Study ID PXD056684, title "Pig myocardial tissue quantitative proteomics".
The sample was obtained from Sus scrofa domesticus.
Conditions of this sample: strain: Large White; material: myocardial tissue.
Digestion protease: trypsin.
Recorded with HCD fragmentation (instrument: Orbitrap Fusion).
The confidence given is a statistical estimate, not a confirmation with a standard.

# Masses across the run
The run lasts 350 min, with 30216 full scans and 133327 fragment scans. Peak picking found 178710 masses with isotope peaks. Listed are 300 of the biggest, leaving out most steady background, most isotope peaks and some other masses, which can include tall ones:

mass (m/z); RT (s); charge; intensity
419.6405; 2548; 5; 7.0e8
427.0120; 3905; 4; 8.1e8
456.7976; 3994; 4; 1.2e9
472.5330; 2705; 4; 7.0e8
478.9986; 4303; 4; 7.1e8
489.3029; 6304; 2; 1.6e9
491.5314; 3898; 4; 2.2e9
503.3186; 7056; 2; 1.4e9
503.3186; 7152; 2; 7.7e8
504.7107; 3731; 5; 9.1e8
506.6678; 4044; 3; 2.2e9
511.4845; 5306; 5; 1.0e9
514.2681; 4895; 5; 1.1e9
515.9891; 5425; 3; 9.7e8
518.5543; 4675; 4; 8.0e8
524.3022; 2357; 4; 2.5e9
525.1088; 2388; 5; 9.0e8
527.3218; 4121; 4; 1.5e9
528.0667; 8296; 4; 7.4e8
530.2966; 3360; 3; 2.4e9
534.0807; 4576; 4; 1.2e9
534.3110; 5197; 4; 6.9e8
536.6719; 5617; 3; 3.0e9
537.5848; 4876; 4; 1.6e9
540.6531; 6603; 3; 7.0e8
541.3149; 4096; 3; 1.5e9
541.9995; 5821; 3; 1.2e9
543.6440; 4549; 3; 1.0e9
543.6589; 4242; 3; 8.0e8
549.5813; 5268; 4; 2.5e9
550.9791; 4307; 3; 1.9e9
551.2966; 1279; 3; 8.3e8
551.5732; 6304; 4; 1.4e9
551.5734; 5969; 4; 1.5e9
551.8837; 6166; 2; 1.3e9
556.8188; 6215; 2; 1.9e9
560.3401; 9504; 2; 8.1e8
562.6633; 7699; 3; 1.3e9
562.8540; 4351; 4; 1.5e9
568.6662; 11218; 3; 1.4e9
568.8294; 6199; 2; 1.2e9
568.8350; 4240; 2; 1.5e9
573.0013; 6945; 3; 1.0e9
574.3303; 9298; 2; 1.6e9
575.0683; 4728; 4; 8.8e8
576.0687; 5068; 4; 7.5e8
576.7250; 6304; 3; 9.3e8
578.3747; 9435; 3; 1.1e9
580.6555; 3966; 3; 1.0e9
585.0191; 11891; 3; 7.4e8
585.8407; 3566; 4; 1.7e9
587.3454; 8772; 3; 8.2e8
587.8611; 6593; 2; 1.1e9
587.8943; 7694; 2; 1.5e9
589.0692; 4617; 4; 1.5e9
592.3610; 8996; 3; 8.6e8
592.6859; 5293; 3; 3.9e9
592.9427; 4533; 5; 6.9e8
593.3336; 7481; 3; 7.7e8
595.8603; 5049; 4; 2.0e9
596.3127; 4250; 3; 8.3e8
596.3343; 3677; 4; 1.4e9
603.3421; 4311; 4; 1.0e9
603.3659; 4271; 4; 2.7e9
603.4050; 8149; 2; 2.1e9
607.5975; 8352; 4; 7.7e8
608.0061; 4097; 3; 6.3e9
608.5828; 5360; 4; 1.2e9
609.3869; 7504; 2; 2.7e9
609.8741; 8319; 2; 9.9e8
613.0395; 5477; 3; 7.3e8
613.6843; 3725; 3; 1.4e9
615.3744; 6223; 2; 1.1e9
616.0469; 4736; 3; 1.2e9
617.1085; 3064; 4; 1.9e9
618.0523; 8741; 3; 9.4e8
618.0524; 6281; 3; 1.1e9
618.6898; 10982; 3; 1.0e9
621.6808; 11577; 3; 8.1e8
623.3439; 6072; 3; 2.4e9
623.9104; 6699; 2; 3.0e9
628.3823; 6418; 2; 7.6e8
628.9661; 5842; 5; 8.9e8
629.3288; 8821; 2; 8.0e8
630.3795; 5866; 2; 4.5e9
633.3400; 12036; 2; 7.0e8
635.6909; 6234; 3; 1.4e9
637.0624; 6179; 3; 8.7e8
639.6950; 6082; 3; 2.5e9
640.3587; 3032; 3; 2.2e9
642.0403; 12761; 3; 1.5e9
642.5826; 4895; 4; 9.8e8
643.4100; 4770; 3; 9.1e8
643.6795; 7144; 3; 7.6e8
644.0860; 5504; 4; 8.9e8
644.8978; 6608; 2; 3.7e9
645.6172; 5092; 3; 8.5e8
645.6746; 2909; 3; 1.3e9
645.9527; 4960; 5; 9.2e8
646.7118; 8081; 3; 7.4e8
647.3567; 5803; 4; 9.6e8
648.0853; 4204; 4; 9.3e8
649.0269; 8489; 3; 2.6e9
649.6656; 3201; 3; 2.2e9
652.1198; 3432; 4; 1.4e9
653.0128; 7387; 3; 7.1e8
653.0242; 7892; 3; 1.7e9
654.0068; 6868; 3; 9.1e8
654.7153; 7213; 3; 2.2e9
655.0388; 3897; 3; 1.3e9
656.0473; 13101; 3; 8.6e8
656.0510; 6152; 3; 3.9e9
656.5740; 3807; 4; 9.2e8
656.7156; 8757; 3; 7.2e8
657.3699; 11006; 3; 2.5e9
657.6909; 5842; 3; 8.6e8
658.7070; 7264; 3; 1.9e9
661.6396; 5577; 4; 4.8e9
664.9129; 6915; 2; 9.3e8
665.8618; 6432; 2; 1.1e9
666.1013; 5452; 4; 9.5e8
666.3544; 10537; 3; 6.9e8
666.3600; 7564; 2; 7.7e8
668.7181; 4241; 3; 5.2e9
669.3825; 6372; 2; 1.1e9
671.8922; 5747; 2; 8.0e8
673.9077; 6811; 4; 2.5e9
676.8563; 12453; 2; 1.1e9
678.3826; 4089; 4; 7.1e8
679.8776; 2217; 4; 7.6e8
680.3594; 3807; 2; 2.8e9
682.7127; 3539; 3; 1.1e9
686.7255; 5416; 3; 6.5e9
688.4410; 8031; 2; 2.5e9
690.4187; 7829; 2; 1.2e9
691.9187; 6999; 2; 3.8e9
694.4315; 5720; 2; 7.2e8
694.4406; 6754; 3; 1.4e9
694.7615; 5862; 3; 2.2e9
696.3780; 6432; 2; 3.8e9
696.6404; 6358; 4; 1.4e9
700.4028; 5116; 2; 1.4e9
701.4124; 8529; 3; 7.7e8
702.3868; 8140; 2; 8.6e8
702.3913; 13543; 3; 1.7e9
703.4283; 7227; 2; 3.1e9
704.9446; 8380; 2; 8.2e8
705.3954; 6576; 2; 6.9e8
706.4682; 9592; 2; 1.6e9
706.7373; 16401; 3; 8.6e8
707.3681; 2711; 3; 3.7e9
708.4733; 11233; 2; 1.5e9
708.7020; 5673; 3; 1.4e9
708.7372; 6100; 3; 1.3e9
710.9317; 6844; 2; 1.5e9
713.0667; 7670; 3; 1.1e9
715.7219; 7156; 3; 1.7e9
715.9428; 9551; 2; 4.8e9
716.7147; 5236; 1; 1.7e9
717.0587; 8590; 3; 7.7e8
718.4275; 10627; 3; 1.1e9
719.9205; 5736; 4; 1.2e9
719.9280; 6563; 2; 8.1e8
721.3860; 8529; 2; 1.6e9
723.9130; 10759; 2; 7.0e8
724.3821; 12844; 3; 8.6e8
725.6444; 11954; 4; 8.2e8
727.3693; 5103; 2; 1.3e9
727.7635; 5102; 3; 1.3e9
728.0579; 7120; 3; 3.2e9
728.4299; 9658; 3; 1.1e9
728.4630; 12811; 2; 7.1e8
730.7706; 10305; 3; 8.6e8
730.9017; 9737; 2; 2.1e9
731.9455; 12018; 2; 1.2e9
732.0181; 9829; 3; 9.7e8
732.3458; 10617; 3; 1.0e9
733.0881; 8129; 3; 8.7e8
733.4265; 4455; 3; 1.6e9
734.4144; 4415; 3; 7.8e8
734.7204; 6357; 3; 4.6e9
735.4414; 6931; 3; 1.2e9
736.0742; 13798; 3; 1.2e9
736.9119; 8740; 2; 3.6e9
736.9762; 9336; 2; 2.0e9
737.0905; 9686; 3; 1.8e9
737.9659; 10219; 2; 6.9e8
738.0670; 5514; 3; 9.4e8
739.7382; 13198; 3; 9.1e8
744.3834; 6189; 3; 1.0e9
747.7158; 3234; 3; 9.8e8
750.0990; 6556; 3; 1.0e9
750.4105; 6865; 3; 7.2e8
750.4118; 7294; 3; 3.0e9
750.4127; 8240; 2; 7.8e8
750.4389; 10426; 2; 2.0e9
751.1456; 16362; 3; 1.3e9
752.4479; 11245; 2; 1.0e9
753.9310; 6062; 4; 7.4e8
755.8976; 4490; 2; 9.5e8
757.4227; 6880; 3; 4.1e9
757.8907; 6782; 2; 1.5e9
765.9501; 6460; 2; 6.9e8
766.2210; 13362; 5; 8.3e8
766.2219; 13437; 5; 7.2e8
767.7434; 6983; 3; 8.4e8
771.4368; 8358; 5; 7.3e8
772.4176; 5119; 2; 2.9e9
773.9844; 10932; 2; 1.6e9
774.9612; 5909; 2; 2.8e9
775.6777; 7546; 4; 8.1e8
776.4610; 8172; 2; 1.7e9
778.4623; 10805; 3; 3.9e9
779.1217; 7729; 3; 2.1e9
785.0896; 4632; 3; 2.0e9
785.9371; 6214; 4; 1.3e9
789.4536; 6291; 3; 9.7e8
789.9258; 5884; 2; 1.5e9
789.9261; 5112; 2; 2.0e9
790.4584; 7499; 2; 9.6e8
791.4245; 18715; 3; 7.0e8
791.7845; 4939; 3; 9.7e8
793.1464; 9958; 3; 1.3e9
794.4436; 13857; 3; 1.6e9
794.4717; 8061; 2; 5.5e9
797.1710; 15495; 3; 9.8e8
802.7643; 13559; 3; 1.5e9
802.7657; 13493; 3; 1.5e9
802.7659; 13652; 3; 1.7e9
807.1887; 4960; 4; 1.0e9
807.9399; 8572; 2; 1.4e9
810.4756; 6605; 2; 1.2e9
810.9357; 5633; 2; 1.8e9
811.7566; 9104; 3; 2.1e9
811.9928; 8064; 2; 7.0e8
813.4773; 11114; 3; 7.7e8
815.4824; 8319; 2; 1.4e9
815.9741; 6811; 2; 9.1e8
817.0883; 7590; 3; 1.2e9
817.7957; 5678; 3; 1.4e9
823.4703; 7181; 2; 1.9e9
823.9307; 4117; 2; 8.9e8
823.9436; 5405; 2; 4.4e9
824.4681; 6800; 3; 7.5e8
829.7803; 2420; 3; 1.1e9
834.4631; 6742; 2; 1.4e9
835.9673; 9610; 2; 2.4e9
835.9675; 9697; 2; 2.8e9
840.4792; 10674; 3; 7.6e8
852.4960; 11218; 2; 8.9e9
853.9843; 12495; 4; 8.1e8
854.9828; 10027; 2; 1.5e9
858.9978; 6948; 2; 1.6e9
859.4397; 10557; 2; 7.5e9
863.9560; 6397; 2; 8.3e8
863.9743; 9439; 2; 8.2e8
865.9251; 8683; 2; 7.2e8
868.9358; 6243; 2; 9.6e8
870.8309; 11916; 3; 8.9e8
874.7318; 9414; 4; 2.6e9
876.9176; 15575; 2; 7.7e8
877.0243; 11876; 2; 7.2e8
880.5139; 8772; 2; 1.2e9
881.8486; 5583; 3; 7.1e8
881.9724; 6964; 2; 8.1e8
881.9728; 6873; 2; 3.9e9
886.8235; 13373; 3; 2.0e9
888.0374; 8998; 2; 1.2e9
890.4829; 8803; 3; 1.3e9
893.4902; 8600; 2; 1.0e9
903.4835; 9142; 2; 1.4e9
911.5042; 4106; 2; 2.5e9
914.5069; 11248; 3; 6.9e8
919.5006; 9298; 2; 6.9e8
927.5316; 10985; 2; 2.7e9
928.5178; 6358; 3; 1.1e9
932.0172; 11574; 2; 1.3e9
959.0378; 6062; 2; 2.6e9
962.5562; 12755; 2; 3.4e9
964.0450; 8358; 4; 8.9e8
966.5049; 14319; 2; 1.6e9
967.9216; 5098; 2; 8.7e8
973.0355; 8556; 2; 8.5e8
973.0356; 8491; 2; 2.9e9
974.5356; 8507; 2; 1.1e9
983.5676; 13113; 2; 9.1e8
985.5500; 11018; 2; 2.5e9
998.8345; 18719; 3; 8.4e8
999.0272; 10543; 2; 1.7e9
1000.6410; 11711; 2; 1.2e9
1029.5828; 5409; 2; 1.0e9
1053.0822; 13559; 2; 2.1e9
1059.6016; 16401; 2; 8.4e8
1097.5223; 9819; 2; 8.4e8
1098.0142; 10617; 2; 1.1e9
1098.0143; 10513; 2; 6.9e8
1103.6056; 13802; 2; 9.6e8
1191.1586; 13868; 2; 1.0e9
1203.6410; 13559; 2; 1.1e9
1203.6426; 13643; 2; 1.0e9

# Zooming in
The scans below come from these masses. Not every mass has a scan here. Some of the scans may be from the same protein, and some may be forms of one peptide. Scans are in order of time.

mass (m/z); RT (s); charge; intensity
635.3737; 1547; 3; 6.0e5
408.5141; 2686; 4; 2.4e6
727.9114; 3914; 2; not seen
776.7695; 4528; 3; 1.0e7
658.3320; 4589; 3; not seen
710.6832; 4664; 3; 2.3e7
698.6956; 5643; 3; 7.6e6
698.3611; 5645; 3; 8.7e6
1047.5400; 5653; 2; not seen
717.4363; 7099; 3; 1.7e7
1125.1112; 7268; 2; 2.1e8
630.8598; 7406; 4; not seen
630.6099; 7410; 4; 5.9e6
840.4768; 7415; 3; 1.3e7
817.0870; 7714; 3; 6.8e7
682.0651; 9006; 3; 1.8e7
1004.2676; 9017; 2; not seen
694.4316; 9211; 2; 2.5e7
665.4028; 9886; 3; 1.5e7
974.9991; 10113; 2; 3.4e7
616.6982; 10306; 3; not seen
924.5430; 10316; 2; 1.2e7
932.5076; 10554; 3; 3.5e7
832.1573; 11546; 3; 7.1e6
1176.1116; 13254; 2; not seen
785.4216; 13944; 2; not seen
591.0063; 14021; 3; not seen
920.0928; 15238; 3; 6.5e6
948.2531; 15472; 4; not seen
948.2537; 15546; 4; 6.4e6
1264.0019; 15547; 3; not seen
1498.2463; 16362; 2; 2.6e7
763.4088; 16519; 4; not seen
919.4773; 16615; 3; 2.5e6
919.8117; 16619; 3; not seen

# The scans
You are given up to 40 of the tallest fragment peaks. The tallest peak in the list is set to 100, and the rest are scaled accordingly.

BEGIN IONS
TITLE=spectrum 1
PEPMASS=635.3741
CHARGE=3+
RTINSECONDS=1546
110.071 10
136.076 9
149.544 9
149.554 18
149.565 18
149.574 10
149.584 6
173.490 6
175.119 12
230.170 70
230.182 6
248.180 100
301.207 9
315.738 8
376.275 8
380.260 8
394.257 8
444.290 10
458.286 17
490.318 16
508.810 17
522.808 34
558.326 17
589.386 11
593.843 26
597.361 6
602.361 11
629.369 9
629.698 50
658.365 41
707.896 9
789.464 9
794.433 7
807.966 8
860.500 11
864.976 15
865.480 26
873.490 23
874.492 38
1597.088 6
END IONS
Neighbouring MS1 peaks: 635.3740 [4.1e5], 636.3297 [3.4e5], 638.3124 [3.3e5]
Marked peaks:
ion	m/z
y2 +K[TMT6plex]N	490.32
y3 +V	589.39
y5 +AE	789.46
y6 +A	860.50
b1 +[TMT6plex]-A	301.21
b3++ +K[TMT6plex]E	394.26
b4++ +Q	458.29
b5++ +E	522.81
b6++ +A	558.33
b7++ +A	593.84
b8++ +E	658.37
b9++ +V	707.90
precursor-H2O+++	629.37
precursor-NH3+++	629.70
intact tag	230.17
Best match: [TMT6plex]-AK[TMT6plex]EQEAAEVK[TMT6plex]N
Match probability: 0.99
Alternative assignments: none found

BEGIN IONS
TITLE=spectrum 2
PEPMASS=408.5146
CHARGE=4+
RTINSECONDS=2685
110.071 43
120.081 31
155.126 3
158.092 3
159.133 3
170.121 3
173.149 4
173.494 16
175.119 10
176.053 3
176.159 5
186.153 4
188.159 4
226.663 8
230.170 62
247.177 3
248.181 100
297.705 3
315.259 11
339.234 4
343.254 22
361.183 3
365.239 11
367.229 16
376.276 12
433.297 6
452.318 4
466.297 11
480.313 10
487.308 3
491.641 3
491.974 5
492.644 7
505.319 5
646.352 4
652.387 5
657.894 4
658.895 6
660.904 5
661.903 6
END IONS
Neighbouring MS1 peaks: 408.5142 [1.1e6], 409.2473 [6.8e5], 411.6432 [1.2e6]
Marked peaks: no assignments
Best match: unidentified

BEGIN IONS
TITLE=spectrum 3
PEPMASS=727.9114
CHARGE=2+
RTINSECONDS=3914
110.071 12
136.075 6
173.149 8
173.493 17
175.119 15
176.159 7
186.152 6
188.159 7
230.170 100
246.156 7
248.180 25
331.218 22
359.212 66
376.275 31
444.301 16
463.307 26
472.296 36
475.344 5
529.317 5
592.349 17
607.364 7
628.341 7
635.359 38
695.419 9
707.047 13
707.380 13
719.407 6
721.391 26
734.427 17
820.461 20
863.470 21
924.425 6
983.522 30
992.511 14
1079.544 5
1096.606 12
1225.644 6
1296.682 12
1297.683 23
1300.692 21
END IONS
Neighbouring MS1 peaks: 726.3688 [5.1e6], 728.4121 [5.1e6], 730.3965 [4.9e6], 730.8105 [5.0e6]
Marked peaks:
ion	m/z
y1 +K[TMT6plex]	376.28
y2 +S	463.31
y3 +E	592.35
y4 +E	721.39
y5 +V	820.46
y6 +Y	983.52
y7 +I	1096.61
b1 +[TMT6plex]-E	359.21
b2 +I	472.30
b3 +Y	635.36
b4 +V	734.43
b5 +E	863.47
b6 +E	992.51
b7 +S	1079.54
a1	331.22
a2	444.30
a3	607.36
imm. Y	136.08
intact tag	230.17
Best match: [TMT6plex]-EIYVEESK[TMT6plex]
Match probability: 0.99
Alternative assignments: none found

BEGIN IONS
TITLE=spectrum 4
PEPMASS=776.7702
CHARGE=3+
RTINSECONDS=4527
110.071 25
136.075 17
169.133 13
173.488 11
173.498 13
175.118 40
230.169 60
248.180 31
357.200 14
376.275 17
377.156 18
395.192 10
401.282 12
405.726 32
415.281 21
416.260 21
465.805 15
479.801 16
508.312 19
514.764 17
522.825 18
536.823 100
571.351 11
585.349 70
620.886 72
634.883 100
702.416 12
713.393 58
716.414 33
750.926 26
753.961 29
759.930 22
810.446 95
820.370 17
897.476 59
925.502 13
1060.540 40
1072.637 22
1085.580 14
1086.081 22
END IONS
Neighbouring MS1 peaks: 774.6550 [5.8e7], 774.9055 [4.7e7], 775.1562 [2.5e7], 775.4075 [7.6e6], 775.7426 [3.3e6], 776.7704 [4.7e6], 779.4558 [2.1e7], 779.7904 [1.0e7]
Marked peaks:
ion	m/z
y1 +R	175.12
y4 +AAV	416.26
y7 +PAE	713.39
y7++	357.20
y8 +P	810.45
y8++	405.73
y9 +S	897.48
y10 +Y	1060.54
b3++ +[TMT6plex]-K[TMT6plex]LE	415.28
b4++ +E	479.80
b5++ +G	508.31
b6 +G	1072.64
b6++	536.82
b7++ +P	585.35
b8++ +V	634.88
b9++ +Y	716.41
b10++ +S	759.93
b10-H2O++	750.93
PPAE internal	395.19
imm. Y	136.08
intact tag	230.17
Best match: [TMT6plex]-K[TMT6plex]LEEGGPVYSPPAEAAVR
Match probability: 0.99
Alternative assignments: none found

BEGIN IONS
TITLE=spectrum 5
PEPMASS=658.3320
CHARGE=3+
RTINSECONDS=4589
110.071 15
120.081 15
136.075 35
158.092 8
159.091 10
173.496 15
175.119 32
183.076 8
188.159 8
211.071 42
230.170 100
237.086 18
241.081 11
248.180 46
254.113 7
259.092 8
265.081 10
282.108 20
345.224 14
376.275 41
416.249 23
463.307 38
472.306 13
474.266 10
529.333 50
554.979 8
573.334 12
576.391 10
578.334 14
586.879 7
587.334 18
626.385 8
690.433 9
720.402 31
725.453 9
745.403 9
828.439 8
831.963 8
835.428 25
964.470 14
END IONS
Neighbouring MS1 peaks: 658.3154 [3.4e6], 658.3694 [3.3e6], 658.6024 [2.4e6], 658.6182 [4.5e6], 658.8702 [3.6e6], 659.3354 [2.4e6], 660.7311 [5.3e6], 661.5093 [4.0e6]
Marked peaks: no assignments
Best match: no confident match

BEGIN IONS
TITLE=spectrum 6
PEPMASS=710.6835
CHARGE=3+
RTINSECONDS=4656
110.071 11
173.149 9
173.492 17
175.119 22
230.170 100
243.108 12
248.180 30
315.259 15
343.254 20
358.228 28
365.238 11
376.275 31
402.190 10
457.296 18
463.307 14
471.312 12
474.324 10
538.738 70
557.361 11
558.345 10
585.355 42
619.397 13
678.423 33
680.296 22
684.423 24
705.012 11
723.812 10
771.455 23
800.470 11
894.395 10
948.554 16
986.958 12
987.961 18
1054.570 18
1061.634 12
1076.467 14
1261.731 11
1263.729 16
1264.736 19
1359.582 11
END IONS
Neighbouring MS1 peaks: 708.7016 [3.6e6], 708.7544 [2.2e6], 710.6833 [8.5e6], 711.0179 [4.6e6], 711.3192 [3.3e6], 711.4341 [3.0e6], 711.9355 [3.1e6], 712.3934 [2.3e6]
Marked peaks:
ion	m/z
y1 +R	175.12
y11	1359.58
y11++	680.30
y12++ +S	723.81
b1 +[TMT6plex]-Q	358.23
b2 +V	457.30
b4 +GA	585.36
b5 +V	684.42
b6 +S	771.46
a4	557.36
precursor-NH3+++	705.01
intact tag	230.17
Best match: [TMT6plex]-QVGAVSYVEC[Carbamidomethyl]SSRSSER
Match probability: 0.90
Alternative assignments: none found
Likely also present: [TMT6plex]-QISLEGSVK[TMT6plex], charge 2, m/z 709.93; its peaks: y1 376.28, b2 471.31, b3 558.35, y4 619.40, b5 800.47, y7 948.55, y8 1061.63

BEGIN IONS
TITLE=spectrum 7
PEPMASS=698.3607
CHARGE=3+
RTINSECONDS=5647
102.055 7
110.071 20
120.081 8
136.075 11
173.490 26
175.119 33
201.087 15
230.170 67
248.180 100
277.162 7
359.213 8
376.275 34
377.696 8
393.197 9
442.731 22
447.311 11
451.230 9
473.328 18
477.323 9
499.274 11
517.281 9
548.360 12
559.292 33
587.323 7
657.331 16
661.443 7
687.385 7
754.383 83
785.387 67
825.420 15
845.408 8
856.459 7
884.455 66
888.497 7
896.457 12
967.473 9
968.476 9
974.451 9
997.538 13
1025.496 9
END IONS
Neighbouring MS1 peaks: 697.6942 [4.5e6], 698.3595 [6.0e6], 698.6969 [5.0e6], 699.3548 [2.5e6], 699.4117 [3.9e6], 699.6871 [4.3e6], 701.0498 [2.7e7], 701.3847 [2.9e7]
Marked peaks:
ion	m/z
y1 +R	175.12
y7	657.33
y8 +P	754.38
y8++	377.70
y9 +A	825.42
y10 +A	896.46
y11 +E	1025.50
b1 +[TMT6plex]-E	359.21
b3 +AE	559.29
b5 +PE	785.39
b6 +V	884.46
b7 +L	997.54
a6	856.46
AE internal	201.09
PGGPAA internal	451.23
imm. E	102.06
intact tag	230.17
Best match: [TMT6plex]-EAEPEVLAEAAPGGPAAER
Match probability: 0.99
Alternative assignments: none found
Likely also present: [TMT6plex]-LEDEEEM[Oxidation]NAELTAK[TMT6plex], charge 3, m/z 699.35; its peaks: y1 376.28, y2 447.31, y3 548.36, b3 587.32, y4 661.44, b5 845.41, b6 974.45

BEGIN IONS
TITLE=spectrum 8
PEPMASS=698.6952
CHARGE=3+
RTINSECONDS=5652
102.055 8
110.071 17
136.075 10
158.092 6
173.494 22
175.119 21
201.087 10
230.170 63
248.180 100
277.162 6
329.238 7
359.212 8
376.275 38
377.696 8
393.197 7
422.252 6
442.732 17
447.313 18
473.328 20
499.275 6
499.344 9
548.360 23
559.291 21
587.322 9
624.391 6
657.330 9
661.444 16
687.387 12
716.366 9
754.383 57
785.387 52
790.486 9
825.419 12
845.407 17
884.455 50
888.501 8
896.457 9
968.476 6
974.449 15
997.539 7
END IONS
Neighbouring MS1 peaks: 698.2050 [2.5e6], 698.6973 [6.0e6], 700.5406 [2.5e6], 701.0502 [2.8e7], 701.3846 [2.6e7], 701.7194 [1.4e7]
Marked peaks:
ion	m/z
y1 +R	175.12
y7	657.33
y8 +P	754.38
y8++	377.70
y9 +A	825.42
y10 +A	896.46
b1 +[TMT6plex]-E	359.21
b3 +AE	559.29
b5 +PE	785.39
b6 +V	884.46
b7 +L	997.54
y1-NH3	158.09
imm. E	102.06
intact tag	230.17
Best match: [TMT6plex]-EAEPEVLAEAAPGGPAAER selected as M+1
Match probability: 0.99
Alternative assignments: none found

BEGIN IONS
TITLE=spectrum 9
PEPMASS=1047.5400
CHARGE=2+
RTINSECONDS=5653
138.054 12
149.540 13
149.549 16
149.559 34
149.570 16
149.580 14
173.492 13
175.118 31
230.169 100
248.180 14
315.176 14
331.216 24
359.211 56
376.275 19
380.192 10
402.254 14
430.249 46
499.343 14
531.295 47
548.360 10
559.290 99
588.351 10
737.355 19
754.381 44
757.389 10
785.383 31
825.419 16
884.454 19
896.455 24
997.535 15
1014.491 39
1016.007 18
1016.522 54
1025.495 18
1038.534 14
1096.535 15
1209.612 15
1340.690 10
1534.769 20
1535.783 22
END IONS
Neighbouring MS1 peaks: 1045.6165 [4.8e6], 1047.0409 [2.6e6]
Marked peaks:
ion	m/z
y1 +R	175.12
y8	754.38
y9 +A	825.42
y10 +A	896.46
y11 +E	1025.50
y12 +A	1096.54
y13 +L	1209.61
y16 +PEV	1534.77
b1 +[TMT6plex]-E	359.21
b2 +A	430.25
b3 +E	559.29
b5 +PE	785.38
b6 +V	884.45
b7 +L	997.54
y8-NH3	737.36
a1	331.22
a2	402.25
a3	531.30
a5	757.39
PGGPA internal	380.19
intact tag	230.17
y16 isotope	1535.78
Best match: [TMT6plex]-EAEPEVLAEAAPGGPAAER selected as M+1
Match probability: 0.99
Alternative assignments: none found

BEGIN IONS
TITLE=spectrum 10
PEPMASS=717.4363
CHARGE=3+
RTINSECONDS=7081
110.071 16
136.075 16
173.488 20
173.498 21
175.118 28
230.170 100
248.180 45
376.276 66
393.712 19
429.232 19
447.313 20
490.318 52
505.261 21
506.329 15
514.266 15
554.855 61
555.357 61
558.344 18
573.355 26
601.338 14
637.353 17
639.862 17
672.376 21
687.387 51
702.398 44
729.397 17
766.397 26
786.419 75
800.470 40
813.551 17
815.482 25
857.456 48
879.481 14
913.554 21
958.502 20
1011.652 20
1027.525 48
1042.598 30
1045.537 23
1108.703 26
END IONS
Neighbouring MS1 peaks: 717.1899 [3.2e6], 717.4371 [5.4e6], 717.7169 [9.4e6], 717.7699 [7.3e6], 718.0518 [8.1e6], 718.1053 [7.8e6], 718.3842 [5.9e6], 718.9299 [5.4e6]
Marked peaks:
ion	m/z
y1 +R	175.12
y5	813.55
y7 +PT	1011.65
y7++	506.33
y8 +P	1108.70
y8++	554.86
b3 +[TMT6plex]-TQV	558.34
b4 +E	687.39
b5 +L	800.47
b6 +L	913.55
b7 +E	1042.60
intact tag	230.17
y8++ isotope	555.36
Best match: [TMT6plex]-TQVELLEPPTPALK[TMT6plex]R
Match probability: 0.99
Alternative assignments: none found
Likely also present: [TMT6plex]-LEEAGGATSVQIEM[Oxidation]NK[TMT6plex], charge 3, m/z 717.72; its peaks: y1 376.28, y2 490.32, b3 601.34, y3 637.35, b4 672.38, b5 729.40, y4 766.40, b6 786.42, b7 857.46, y5 879.48, b8 958.50, b9 1045.54

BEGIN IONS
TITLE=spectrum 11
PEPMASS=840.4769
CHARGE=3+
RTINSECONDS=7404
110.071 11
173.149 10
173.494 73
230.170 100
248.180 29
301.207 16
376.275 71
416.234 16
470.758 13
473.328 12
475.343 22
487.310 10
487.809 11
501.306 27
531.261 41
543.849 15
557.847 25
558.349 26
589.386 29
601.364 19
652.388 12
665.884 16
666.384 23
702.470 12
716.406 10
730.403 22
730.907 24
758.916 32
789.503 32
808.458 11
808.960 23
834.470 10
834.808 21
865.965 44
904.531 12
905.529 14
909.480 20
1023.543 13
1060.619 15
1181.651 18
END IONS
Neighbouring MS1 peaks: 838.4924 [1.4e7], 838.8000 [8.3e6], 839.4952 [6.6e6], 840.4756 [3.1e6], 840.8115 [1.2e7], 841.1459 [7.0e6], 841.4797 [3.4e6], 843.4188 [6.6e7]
Marked peaks:
ion	m/z
y1 +K[TMT6plex]	376.28
y2 +V	475.34
y3 +N	589.39
y4 +L	702.47
y5 +S	789.50
y6 +D	904.53
y8 +GV	1060.62
b1 +[TMT6plex]-A	301.21
b2 +D	416.23
b3 +D	531.26
b5++ +K[TMT6plex]L	501.31
b6++ +I	557.85
b7++ +S	601.36
b8++ +E	665.88
b9++ +E	730.40
b10++ +G	758.92
b11++ +V	808.46
b12++ +D	865.97
b13++ +S	909.48
precursor-H2O+++	834.47
precursor-NH3+++	834.81
intact tag	230.17
b6++ isotope	558.35
b8++ isotope	666.38
b9++ isotope	730.91
y6 isotope	905.53
Best match: [TMT6plex]-ADDK[TMT6plex]LISEEGVDSLNVK[TMT6plex]
Match probability: 0.99
Alternative assignments: none found

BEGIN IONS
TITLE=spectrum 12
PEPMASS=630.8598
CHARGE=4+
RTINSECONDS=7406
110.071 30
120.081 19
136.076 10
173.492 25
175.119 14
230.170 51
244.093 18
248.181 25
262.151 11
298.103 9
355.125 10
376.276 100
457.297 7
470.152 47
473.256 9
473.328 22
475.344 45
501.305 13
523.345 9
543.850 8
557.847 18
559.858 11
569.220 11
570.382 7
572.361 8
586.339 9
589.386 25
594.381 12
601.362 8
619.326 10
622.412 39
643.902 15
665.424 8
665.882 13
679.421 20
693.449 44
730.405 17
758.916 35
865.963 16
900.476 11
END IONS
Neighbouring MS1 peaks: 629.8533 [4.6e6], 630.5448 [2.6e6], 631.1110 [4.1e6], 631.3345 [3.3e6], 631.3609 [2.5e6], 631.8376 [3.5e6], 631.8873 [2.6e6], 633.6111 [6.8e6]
Marked peaks:
ion	m/z
y1 +K[TMT6plex]	376.28
y2 +V	475.34
y3 +N	589.39
b5++	501.31
b6++ +I	557.85
b7++ +S	601.36
b8++ +E	665.88
b9++ +E	730.41
b10++ +G	758.92
b12++ +VD	865.96
y3-NH3	572.36
b13-H2O++	900.48
intact tag	230.17
Best match: [TMT6plex]-ADDK[TMT6plex]LISEEGVDSLNVK[TMT6plex] selected as M+1
Match probability: 0.99
Alternative assignments: none found

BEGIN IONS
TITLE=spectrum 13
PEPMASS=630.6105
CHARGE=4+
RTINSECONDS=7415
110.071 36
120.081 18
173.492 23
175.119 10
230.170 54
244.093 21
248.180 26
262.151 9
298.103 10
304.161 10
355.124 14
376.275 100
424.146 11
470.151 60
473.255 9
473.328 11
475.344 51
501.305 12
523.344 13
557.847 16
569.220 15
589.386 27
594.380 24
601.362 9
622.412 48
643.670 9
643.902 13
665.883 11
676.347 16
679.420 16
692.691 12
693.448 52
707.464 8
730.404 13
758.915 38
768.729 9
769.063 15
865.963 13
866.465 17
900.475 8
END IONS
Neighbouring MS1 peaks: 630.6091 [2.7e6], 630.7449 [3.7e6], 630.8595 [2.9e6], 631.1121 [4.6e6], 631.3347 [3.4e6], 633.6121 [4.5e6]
The same neutral mass as scan 11, at another charge and at about the same time. Recurring here: that scan's b7++, b8++, b9++, b10++, b12++, y1, y2 and y3.
Marked peaks:
ion	m/z
y1 +K[TMT6plex]	376.28
y2 +V	475.34
y3 +N	589.39
b5++	501.31
b6++ +I	557.85
b7++ +S	601.36
b8++ +E	665.88
b9++ +E	730.40
b10++ +G	758.92
b12++ +VD	865.96
b13-H2O++	900.48
intact tag	230.17
b12++ isotope	866.47
Best match: [TMT6plex]-ADDK[TMT6plex]LISEEGVDSLNVK[TMT6plex]
Match probability: 0.99
Alternative assignments: none found

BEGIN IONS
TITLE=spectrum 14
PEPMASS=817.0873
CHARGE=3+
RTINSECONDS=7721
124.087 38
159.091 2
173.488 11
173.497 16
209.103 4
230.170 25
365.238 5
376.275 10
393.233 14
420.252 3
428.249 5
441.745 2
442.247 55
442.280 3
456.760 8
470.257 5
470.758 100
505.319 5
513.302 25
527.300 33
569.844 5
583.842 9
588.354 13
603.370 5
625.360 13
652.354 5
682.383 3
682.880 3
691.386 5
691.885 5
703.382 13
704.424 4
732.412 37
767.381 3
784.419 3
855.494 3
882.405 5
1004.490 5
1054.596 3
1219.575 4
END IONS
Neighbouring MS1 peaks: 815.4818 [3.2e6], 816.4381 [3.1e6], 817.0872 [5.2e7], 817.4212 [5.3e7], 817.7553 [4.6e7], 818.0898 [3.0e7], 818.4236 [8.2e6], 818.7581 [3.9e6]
Marked peaks: no assignments
Best match: unknown

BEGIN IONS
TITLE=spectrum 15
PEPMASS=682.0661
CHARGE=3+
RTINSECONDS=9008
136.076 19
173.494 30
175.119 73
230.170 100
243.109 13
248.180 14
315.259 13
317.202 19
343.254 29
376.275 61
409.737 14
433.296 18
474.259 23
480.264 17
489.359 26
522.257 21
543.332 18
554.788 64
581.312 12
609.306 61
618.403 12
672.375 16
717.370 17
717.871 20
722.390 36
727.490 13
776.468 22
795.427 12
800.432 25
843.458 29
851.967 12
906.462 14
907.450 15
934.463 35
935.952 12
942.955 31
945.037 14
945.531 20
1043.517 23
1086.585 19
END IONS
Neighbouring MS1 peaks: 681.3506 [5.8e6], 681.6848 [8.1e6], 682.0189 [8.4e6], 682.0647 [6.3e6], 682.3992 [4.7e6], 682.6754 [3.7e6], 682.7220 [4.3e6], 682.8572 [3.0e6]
Marked peaks:
ion	m/z
y1 +K[TMT6plex]	376.28
y2 +G	433.30
y5++ +NRD	409.74
y6++ +E	474.26
b1 +[TMT6plex]-L	343.25
b5	727.49
a1	315.26
intact tag	230.17
Best match: [TMT6plex]-LISLAAALDENRDGK[TMT6plex]
Match probability: 0.90
Alternative assignments: none found

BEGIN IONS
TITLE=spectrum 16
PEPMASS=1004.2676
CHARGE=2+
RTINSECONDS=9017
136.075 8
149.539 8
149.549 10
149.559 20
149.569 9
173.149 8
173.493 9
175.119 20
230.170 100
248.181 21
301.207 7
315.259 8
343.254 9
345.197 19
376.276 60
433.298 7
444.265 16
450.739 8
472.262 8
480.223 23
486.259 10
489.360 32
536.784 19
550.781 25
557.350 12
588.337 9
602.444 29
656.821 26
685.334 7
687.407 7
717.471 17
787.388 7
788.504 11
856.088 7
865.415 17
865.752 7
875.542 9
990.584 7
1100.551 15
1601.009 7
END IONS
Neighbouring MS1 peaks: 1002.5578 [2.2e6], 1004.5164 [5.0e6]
Marked peaks: no assignments
Best match: no peptide assigned

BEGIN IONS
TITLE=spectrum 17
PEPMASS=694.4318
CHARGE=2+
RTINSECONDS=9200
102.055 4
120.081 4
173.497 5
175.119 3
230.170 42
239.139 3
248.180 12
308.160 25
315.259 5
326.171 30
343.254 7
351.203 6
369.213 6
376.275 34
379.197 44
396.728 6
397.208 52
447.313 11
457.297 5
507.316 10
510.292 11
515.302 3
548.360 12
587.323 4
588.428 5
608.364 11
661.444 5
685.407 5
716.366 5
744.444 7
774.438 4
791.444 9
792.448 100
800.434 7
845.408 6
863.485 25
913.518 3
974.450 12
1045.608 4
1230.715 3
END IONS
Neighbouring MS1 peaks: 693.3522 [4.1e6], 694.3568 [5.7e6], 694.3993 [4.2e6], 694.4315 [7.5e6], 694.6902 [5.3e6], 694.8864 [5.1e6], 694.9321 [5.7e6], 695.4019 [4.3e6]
Marked peaks:
ion	m/z
y1 +K[TMT6plex]	376.28
y3 +LV	588.43
y7	1045.61
b1 +[TMT6plex]-I	343.25
b2 +N	457.30
b4 +ID	685.41
b5 +D	800.43
b6 +L	913.52
a1	315.26
intact tag	230.17
Best match: [TMT6plex]-INIDDLVK[TMT6plex]
Match probability: 0.90
Alternative assignments: none found
Likely also present: [TMT6plex]-LEDEEEMNAELTAK[TMT6plex], charge 3, m/z 694.02; its peaks: y2 447.31, y3 548.36, b3 587.32, y4 661.44, b4 716.37, b5 845.41, b6 974.45

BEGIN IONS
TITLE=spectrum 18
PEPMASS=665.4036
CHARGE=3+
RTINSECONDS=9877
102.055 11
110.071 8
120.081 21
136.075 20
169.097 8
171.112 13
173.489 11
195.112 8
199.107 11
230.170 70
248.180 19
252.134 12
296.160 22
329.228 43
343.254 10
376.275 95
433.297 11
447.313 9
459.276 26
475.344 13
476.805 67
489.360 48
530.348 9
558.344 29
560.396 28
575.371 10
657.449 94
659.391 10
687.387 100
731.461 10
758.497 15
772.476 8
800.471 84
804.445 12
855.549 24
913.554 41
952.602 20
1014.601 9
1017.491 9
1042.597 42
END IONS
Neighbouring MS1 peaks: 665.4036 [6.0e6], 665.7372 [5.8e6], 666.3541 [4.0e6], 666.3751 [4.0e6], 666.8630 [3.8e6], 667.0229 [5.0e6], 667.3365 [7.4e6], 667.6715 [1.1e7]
Compared with scan 10, the neutral mass is about 156.10 Da lighter. Shared peaks include that scan's b3, b4, b5, b6 and b7. Moved by the same mass, divided by the ion's charge: that scan's y5 to 657.45 (y4 here), y7 to 855.55 (y6 here), y8 to 952.60 (y7 here), y8++ to 476.81 (y7++ here).
Marked peaks:
ion	m/z
y1 +K[TMT6plex]	376.28
y2 +L	489.36
y3 +A	560.40
y4 +P	657.45
y4++	329.23
y5 +T	758.50
y6 +P	855.55
y7 +P	952.60
y7++	476.81
b2 +[TMT6plex]-TQ	459.28
b3 +V	558.34
b4 +E	687.39
b5 +L	800.47
b6 +L	913.55
b7 +E	1042.60
a3	530.35
a4	659.39
a5	772.48
a7	1014.60
PA internal	169.10
PT-CO internal	171.11
PP internal	195.11
PT internal	199.11
PPT internal	296.16
imm. E	102.06
intact tag	230.17
Best match: [TMT6plex]-TQVELLEPPTPALK[TMT6plex]
Match probability: 0.99
Alternative assignments: none found

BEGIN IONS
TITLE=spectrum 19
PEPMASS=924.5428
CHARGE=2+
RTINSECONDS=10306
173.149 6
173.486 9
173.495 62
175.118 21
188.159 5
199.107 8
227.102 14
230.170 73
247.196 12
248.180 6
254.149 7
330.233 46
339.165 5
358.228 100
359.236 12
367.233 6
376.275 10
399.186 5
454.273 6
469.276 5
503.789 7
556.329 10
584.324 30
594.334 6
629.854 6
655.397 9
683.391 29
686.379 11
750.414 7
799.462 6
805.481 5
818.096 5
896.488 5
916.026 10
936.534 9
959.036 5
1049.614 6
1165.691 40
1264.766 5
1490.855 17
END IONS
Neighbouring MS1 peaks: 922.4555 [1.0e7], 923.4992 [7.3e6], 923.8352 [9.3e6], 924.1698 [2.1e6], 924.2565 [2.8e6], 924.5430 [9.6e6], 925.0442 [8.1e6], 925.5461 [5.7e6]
Marked peaks:
ion	m/z
y1 +R	175.12
y3 +AL	359.24
y6 +PTE	686.38
y7 +L	799.46
y11	1165.69
y12 +V	1264.77
y14 +PE	1490.86
b1 +[TMT6plex]-Q	358.23
b3 +PE	584.32
b4 +V	683.39
b7 +PGV	936.53
b8 +I	1049.61
a1	330.23
a3	556.33
a4	655.40
precursor-NH3++	916.03
PT internal	199.11
PE internal	227.10
VPG internal	254.15
PGVI internal	367.23
PTEA internal	399.19
intact tag	230.17
Best match: [TMT6plex]-QPEVPGVILPTEALR
Match probability: 0.99
Alternative assignments: none found

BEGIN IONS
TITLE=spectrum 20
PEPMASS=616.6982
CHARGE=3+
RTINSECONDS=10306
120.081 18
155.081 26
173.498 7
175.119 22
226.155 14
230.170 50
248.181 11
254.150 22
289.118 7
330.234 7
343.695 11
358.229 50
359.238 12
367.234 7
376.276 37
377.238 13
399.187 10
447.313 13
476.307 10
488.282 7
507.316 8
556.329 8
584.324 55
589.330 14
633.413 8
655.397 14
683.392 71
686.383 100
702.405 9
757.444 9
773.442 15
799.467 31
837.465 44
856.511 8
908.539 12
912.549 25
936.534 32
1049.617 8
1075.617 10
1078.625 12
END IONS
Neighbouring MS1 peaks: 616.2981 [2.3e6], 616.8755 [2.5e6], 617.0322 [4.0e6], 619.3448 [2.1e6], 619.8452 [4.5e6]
The same neutral mass as scan 19, in a different charge state and at about the same time. The peaks in common include scan 19's b3, b4, b7, b8, y1, y3, y6 and y7.
Marked peaks:
ion	m/z
y1 +R	175.12
y3 +AL	359.24
y4 +E	488.28
y5 +T	589.33
y6 +P	686.38
y6++	343.70
y7 +L	799.47
y8 +I	912.55
b1 +[TMT6plex]-Q	358.23
b3 +PE	584.32
b4 +V	683.39
b6 +PG	837.47
b7 +V	936.53
b8 +I	1049.62
a1	330.23
a3	556.33
a4	655.40
a7	908.54
PG internal	155.08
VPG internal	254.15
PGVI internal	367.23
PTEA internal	399.19
intact tag	230.17
Best match: [TMT6plex]-QPEVPGVILPTEALR
Match probability: 0.99
Alternative assignments: none found

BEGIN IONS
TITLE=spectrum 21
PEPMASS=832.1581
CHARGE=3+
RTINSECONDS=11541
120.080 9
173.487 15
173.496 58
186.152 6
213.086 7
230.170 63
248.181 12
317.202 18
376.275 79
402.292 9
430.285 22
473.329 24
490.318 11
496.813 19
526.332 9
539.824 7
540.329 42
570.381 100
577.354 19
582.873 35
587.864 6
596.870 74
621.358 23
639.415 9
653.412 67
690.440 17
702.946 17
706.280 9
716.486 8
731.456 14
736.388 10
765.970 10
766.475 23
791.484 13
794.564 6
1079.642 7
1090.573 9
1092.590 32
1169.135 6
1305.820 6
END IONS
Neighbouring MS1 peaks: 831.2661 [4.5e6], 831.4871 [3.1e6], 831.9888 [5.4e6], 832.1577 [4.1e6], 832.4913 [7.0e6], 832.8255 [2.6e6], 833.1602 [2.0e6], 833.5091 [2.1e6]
Marked peaks:
ion	m/z
y1 +K[TMT6plex]	376.28
y2 +N	490.32
y3 +M	621.36
y4 +D	736.39
y8	1090.57
b4++	496.81
b5 +S	1079.64
b5++	540.33
b6++ +L	596.87
b7 +L	1305.82
b7++	653.41
b8++ +V	702.95
b9++ +G	731.46
b6-H2O++	587.86
b10-H2O++	765.97
PD internal	213.09
intact tag	230.17
Best match: [TMT6plex]-K[TMT6plex]LYESLLVGSLPDMNK[TMT6plex]
Match probability: 0.99
Alternative assignments: none found

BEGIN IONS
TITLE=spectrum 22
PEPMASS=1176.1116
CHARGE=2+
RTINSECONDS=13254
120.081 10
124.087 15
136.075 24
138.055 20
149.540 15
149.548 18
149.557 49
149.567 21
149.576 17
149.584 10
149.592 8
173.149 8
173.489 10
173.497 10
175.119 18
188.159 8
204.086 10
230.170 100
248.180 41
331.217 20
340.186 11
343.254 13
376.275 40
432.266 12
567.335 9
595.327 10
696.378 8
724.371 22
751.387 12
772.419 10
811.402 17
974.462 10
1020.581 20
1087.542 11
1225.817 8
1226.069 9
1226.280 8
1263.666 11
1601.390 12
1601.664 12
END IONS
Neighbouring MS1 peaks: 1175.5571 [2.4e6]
Marked peaks: no assignments
Best match: no confident match
Some peaks fit a peptide that may have been co-isolated: [TMT6plex]-TTYESYLGADYITAVANLR, charge 2, m/z 1175.61; its peaks: y1 175.12, b2 432.27, b3 595.33, b4 724.37, b5 811.40, b6 974.46, y9 1020.58, y12 1263.67

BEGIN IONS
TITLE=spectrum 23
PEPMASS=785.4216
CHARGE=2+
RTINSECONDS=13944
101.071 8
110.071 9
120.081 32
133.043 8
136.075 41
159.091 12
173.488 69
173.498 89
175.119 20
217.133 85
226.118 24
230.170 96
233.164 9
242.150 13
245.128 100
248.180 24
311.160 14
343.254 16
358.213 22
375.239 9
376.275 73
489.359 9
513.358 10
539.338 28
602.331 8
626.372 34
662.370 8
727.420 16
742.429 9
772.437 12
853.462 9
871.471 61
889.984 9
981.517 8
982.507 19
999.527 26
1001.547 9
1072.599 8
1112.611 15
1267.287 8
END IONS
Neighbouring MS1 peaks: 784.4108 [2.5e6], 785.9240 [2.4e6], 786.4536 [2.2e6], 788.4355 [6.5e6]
Marked peaks: no assignments
Best match: not identified

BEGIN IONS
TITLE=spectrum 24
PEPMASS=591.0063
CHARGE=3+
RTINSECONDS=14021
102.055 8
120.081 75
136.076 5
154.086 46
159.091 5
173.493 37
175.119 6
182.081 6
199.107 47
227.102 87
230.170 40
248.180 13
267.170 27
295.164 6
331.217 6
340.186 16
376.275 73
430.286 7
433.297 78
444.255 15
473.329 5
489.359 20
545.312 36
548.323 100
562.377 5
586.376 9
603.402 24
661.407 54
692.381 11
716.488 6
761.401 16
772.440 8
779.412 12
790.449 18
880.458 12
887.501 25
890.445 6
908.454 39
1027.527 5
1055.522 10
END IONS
Marked peaks:
ion	m/z
y1 +K[TMT6plex]	376.28
y2 +I	489.36
y3 +N	603.40
y4 +L	716.49
b1 +[TMT6plex]-T	331.22
b2 +V	430.29
b3 +D	545.31
b4 +F	692.38
b5 +S	779.41
b6 +E	908.45
b7 +F	1055.52
y3-NH3	586.38
b5-H2O	761.40
b6-H2O	890.45
a6	880.46
a7	1027.53
imm. E	102.06
imm. F	120.08
intact tag	230.17
Best match: [TMT6plex]-TVDFSEFLNIK[TMT6plex]
Match probability: 0.99
Alternative assignments: none found

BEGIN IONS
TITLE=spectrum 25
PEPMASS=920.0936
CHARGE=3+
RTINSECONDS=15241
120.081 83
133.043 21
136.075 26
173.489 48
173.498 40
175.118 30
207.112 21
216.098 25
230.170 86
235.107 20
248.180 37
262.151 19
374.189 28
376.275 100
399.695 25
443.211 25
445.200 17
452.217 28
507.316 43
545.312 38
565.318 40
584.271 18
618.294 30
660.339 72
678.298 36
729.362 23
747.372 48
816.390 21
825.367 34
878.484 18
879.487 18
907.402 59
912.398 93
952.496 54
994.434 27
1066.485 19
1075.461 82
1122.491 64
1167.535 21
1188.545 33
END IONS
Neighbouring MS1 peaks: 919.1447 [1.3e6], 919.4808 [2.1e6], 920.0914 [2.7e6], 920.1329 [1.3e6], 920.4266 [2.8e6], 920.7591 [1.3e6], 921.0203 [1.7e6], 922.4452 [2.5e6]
Marked peaks:
ion	m/z
y1 +R	175.12
y2 +S	262.15
y5 +C[Carbamidomethyl]QQ	678.30
y6 +F	825.37
y7 +S	912.40
y8 +Y	1075.46
y9 +L	1188.55
b3 +[TMT6plex]-SLD	545.31
b4 +D	660.34
b5 +S	747.37
b6 +C[Carbamidomethyl]	907.40
b7 +S	994.43
b8 +Q	1122.49
b5-H2O	729.36
SF-CO internal	207.11
SQ internal	216.10
SF internal	235.11
imm. F	120.08
imm. C(cam)	133.04
imm. Y	136.08
intact tag	230.17
Best match: [TMT6plex]-SLDDSC[Carbamidomethyl]SQLTSFLYSFC[Carbamidomethyl]QQSR
Match probability: 0.99
Alternative assignments: none found

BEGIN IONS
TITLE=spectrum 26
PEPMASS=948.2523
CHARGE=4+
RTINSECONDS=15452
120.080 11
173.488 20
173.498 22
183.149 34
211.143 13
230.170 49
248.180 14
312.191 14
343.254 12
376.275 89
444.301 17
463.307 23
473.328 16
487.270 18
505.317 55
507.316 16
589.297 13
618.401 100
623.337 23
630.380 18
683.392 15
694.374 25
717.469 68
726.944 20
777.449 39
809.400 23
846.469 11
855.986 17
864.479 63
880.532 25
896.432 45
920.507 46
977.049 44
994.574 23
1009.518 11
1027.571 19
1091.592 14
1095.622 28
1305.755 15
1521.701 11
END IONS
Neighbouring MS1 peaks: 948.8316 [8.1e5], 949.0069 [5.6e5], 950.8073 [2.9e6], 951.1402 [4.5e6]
Marked peaks:
ion	m/z
y1 +K[TMT6plex]	376.28
y2 +S	463.31
y3 +C[Carbamidomethyl]	623.34
y4 +A	694.37
y5 +D	809.40
y6 +S	896.43
y7 +L	1009.52
b3 +[TMT6plex]-DAA	487.27
b5 +PV	683.39
b9	1095.62
b10++ +K[TMT6plex]	726.94
b12++ +EE	855.99
b13++ +E	920.51
b14++ +I	977.05
b15++ +T	1027.57
b16++ +Q	1091.59
intact tag	230.17
Best match: [TMT6plex]-DAAPVLEGLK[TMT6plex]EEEITQEEIDLLSDAC[Carbamidomethyl]SK[TMT6plex]
Match probability: 0.99
Alternative assignments: none found

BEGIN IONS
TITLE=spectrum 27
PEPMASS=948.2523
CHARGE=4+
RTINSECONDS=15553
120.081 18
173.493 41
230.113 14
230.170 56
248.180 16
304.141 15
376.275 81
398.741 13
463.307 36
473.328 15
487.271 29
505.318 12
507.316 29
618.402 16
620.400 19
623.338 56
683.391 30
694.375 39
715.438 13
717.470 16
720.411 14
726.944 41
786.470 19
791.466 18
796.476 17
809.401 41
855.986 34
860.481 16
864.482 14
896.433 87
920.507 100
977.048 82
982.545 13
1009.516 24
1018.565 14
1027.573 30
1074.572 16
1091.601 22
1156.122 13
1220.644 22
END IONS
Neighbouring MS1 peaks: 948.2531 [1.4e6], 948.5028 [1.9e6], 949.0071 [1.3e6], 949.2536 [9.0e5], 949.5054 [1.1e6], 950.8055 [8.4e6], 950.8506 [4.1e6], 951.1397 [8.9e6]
Same precursor as scan 26, but 2 min later. Recurring here: scan 26's b16++, y1, y2, y3, y4, y5, y6 and y7.
Marked peaks:
ion	m/z
y1 +K[TMT6plex]	376.28
y2 +S	463.31
y3 +C[Carbamidomethyl]	623.34
y4 +A	694.38
y5 +D	809.40
y6 +S	896.43
y7 +L	1009.52
b3 +[TMT6plex]-DAA	487.27
b5 +PV	683.39
b6 +L	796.48
b8 +EG	982.55
b10++ +LK[TMT6plex]	726.94
b11++ +E	791.47
b12++ +E	855.99
b13++ +E	920.51
b14++ +I	977.05
b15++ +T	1027.57
b16++ +Q	1091.60
b17++ +E	1156.12
b18++ +E	1220.64
b15-H2O++	1018.57
TQ internal	230.11
intact tag	230.17
Best match: [TMT6plex]-DAAPVLEGLK[TMT6plex]EEEITQEEIDLLSDAC[Carbamidomethyl]SK[TMT6plex]
Match probability: 0.99
Alternative assignments: none found

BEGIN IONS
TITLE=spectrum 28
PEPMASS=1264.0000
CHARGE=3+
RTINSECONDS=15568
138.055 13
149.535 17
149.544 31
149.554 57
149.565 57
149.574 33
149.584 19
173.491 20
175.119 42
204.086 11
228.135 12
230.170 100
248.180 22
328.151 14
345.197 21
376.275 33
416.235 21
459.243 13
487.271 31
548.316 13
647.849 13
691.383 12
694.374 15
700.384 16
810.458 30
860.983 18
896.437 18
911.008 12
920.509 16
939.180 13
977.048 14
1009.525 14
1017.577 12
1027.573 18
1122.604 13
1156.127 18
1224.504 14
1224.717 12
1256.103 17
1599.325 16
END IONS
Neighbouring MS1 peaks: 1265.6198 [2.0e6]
Same neutral mass as scan 26, in a different charge state, but 2 min later. The peaks in common include that scan's b3, b13++, b14++, b15++, y1, y4, y6 and y7.
Marked peaks:
ion	m/z
y1 +K[TMT6plex]	376.28
y4 +AC[Carbamidomethyl]S	694.37
y6 +SD	896.44
y7 +L	1009.53
y8 +L	1122.60
b1 +[TMT6plex]-D	345.20
b2 +A	416.24
b3 +A	487.27
b13++	920.51
b14++ +I	977.05
b15++ +T	1027.57
b17++ +QE	1156.13
intact tag	230.17
Best match: [TMT6plex]-DAAPVLEGLK[TMT6plex]EEEITQEEIDLLSDAC[Carbamidomethyl]SK[TMT6plex]
Match probability: 0.90
Alternative assignments: none found

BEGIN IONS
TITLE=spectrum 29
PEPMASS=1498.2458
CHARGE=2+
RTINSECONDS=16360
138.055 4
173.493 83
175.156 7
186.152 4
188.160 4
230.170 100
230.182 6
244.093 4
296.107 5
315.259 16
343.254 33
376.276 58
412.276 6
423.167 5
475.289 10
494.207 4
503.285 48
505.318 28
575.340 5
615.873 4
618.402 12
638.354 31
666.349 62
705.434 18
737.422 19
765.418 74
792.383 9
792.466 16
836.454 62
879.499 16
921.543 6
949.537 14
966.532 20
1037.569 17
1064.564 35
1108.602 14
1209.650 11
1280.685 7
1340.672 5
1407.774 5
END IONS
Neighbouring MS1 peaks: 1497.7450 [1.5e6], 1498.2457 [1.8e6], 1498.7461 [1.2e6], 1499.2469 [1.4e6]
Marked peaks: no assignments
Best match: unknown

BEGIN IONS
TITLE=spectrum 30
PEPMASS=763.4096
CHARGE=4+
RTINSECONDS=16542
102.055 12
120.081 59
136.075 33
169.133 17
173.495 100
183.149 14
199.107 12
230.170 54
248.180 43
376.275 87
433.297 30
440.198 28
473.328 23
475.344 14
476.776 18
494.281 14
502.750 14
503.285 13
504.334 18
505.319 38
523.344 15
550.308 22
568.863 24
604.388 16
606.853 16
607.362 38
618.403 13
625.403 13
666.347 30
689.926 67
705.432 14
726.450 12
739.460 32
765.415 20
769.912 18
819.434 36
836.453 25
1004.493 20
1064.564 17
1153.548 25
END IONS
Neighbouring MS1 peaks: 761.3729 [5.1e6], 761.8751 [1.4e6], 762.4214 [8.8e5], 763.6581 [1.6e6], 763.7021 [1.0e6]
Marked peaks:
ion	m/z
y9	1153.55
b4	726.45
b6++ +PE	476.78
b8++ +FL	606.85
b13++	836.45
imm. E	102.06
imm. F	120.08
imm. Y	136.08
intact tag	230.17
Best match: [TMT6plex]-VIFHPEFLSSTSPLLPVDYEEFVR
Match probability: 0.90
Alternative assignments: none found

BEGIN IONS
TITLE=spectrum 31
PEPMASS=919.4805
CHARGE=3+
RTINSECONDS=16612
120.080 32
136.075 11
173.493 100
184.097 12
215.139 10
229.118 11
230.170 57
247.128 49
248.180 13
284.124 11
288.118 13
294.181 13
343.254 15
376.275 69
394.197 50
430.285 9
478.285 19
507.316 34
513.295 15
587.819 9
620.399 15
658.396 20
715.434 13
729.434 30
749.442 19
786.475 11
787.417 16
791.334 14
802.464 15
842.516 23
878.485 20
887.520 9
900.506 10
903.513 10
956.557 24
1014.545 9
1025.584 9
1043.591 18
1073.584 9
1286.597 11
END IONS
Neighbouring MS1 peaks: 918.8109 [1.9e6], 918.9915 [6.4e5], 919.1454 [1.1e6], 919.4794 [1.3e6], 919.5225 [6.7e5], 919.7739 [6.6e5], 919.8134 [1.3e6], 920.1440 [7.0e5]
Marked peaks:
ion	m/z
y6	791.33
y11	1286.60
b2 +[TMT6plex]-TF	478.29
b5 +PPD	787.42
b6 +L	900.51
b7 +N	1014.55
imm. F	120.08
intact tag	230.17
Best match: [TMT6plex]-TFPPDLNFLPVPGEVLPEEC[Carbamidomethyl]TR
Match probability: 0.80
Alternative assignments: none found

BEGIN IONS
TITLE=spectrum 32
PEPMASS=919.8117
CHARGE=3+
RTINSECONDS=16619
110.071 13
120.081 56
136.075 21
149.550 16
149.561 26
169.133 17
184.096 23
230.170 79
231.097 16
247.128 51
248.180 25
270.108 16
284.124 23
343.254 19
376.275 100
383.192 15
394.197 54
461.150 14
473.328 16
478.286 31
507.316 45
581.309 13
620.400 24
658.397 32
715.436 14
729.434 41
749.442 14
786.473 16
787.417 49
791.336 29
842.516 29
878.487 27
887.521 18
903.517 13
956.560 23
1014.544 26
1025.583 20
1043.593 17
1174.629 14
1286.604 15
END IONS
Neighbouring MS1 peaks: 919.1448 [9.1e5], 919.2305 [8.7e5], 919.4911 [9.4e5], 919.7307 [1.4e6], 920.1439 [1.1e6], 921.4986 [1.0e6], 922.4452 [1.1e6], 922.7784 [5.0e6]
Marked peaks:
ion	m/z
y6	791.34
y11	1286.60
b2 +[TMT6plex]-TF	478.29
b5 +PPD	787.42
b7 +LN	1014.54
imm. F	120.08
intact tag	230.17
Best match: [TMT6plex]-TFPPDLNFLPVPGEVLPEEC[Carbamidomethyl]TR selected as M+1
Match probability: 0.60
Alternative assignments: none found

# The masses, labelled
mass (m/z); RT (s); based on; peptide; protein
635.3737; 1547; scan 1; [TMT6plex]-AK[TMT6plex]EQEAAEVK[TMT6plex]N; Mitochondrial proton/calcium exchanger protein (A0A4X1T1E4)
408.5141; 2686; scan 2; unknown; -
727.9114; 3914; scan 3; [TMT6plex]-EIYVEESK[TMT6plex]; Mitochondrial proton/calcium exchanger protein (A0A4X1T1E4)
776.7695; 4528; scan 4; [TMT6plex]-K[TMT6plex]LEEGGPVYSPPAEAAVR; Mitochondrial proton/calcium exchanger protein (A0A4X1T1E4)
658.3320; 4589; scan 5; unknown; -
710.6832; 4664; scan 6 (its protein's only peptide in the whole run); [TMT6plex]-QVGAVSYVEC[Carbamidomethyl]SSRSSER; RND2 (rests on one peptide)
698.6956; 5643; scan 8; [TMT6plex]-EAEPEVLAEAAPGGPAAER selected as M+1; Mitochondrial proton/calcium exchanger protein (A0A4X1T1E4)
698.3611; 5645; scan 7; [TMT6plex]-EAEPEVLAEAAPGGPAAER; Mitochondrial proton/calcium exchanger protein (A0A4X1T1E4)
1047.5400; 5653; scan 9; [TMT6plex]-EAEPEVLAEAAPGGPAAER selected as M+1; Mitochondrial proton/calcium exchanger protein (A0A4X1T1E4)
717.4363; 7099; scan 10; [TMT6plex]-TQVELLEPPTPALK[TMT6plex]R; Glycogen [starch] synthase (A0A8D0UKD8)
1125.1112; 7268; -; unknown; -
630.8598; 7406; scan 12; [TMT6plex]-ADDK[TMT6plex]LISEEGVDSLNVK[TMT6plex] selected as M+1; Mitochondrial proton/calcium exchanger protein (A0A4X1T1E4)
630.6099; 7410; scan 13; [TMT6plex]-ADDK[TMT6plex]LISEEGVDSLNVK[TMT6plex]; Mitochondrial proton/calcium exchanger protein (A0A4X1T1E4)
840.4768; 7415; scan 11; [TMT6plex]-ADDK[TMT6plex]LISEEGVDSLNVK[TMT6plex]; Mitochondrial proton/calcium exchanger protein (A0A4X1T1E4)
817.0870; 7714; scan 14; unknown; -
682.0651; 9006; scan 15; [TMT6plex]-LISLAAALDENRDGK[TMT6plex]; Mitochondrial proton/calcium exchanger protein (A0A4X1T1E4)
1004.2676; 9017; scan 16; unknown; -
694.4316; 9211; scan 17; [TMT6plex]-INIDDLVK[TMT6plex]; Mitochondrial proton/calcium exchanger protein (A0A4X1T1E4)
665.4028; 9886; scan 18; [TMT6plex]-TQVELLEPPTPALK[TMT6plex]; Glycogen [starch] synthase (A0A8D0UKD8)
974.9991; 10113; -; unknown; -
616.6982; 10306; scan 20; [TMT6plex]-QPEVPGVILPTEALR; Mitochondrial proton/calcium exchanger protein (A0A4X1T1E4)
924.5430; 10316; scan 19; [TMT6plex]-QPEVPGVILPTEALR; Mitochondrial proton/calcium exchanger protein (A0A4X1T1E4)
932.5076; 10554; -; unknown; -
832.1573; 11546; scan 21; [TMT6plex]-K[TMT6plex]LYESLLVGSLPDMNK[TMT6plex]; Glycogen [starch] synthase (A0A8D0UKD8)
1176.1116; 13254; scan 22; unknown; -
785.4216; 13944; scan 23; unknown; -
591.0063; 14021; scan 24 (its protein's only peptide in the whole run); [TMT6plex]-TVDFSEFLNIK[TMT6plex]; ITGB1BP2 (rests on one peptide)
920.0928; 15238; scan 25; [TMT6plex]-SLDDSC[Carbamidomethyl]SQLTSFLYSFC[Carbamidomethyl]QQSR; Glycogen [starch] synthase (A0A8D0UKD8)
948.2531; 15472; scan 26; [TMT6plex]-DAAPVLEGLK[TMT6plex]EEEITQEEIDLLSDAC[Carbamidomethyl]SK[TMT6plex]; Mitochondrial proton/calcium exchanger protein (A0A4X1T1E4)
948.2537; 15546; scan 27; [TMT6plex]-DAAPVLEGLK[TMT6plex]EEEITQEEIDLLSDAC[Carbamidomethyl]SK[TMT6plex]; Mitochondrial proton/calcium exchanger protein (A0A4X1T1E4)
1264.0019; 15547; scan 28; [TMT6plex]-DAAPVLEGLK[TMT6plex]EEEITQEEIDLLSDAC[Carbamidomethyl]SK[TMT6plex]; Mitochondrial proton/calcium exchanger protein (A0A4X1T1E4)
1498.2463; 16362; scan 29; unknown; -
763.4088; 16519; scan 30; [TMT6plex]-VIFHPEFLSSTSPLLPVDYEEFVR; Glycogen [starch] synthase (A0A8D0UKD8)
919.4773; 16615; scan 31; [TMT6plex]-TFPPDLNFLPVPGEVLPEEC[Carbamidomethyl]TR (uncertain); CLUH, if the peptide is right
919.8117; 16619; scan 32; [TMT6plex]-TFPPDLNFLPVPGEVLPEEC[Carbamidomethyl]TR selected as M+1 (uncertain); CLUH, if the peptide is right

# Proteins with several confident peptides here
- Scans 1, 3, 4, 7, 8, 9, 11, 12, 13, 15, 17, 19, 20, 26, 27 and 28: 9 peptides of Mitochondrial proton/calcium exchanger protein (A0A4X1T1E4). These scans cover residues 113-130, 337-353, 474-535, 577-584, 650-672 and 710-720 of its 720 residues.
- Scans 10, 18, 21, 25 and 30: 5 peptides of Glycogen [starch] synthase (A0A8D0UKD8). These scans cover residues 75-89, 410-425, 482-505 and 566-586 of its 744 residues.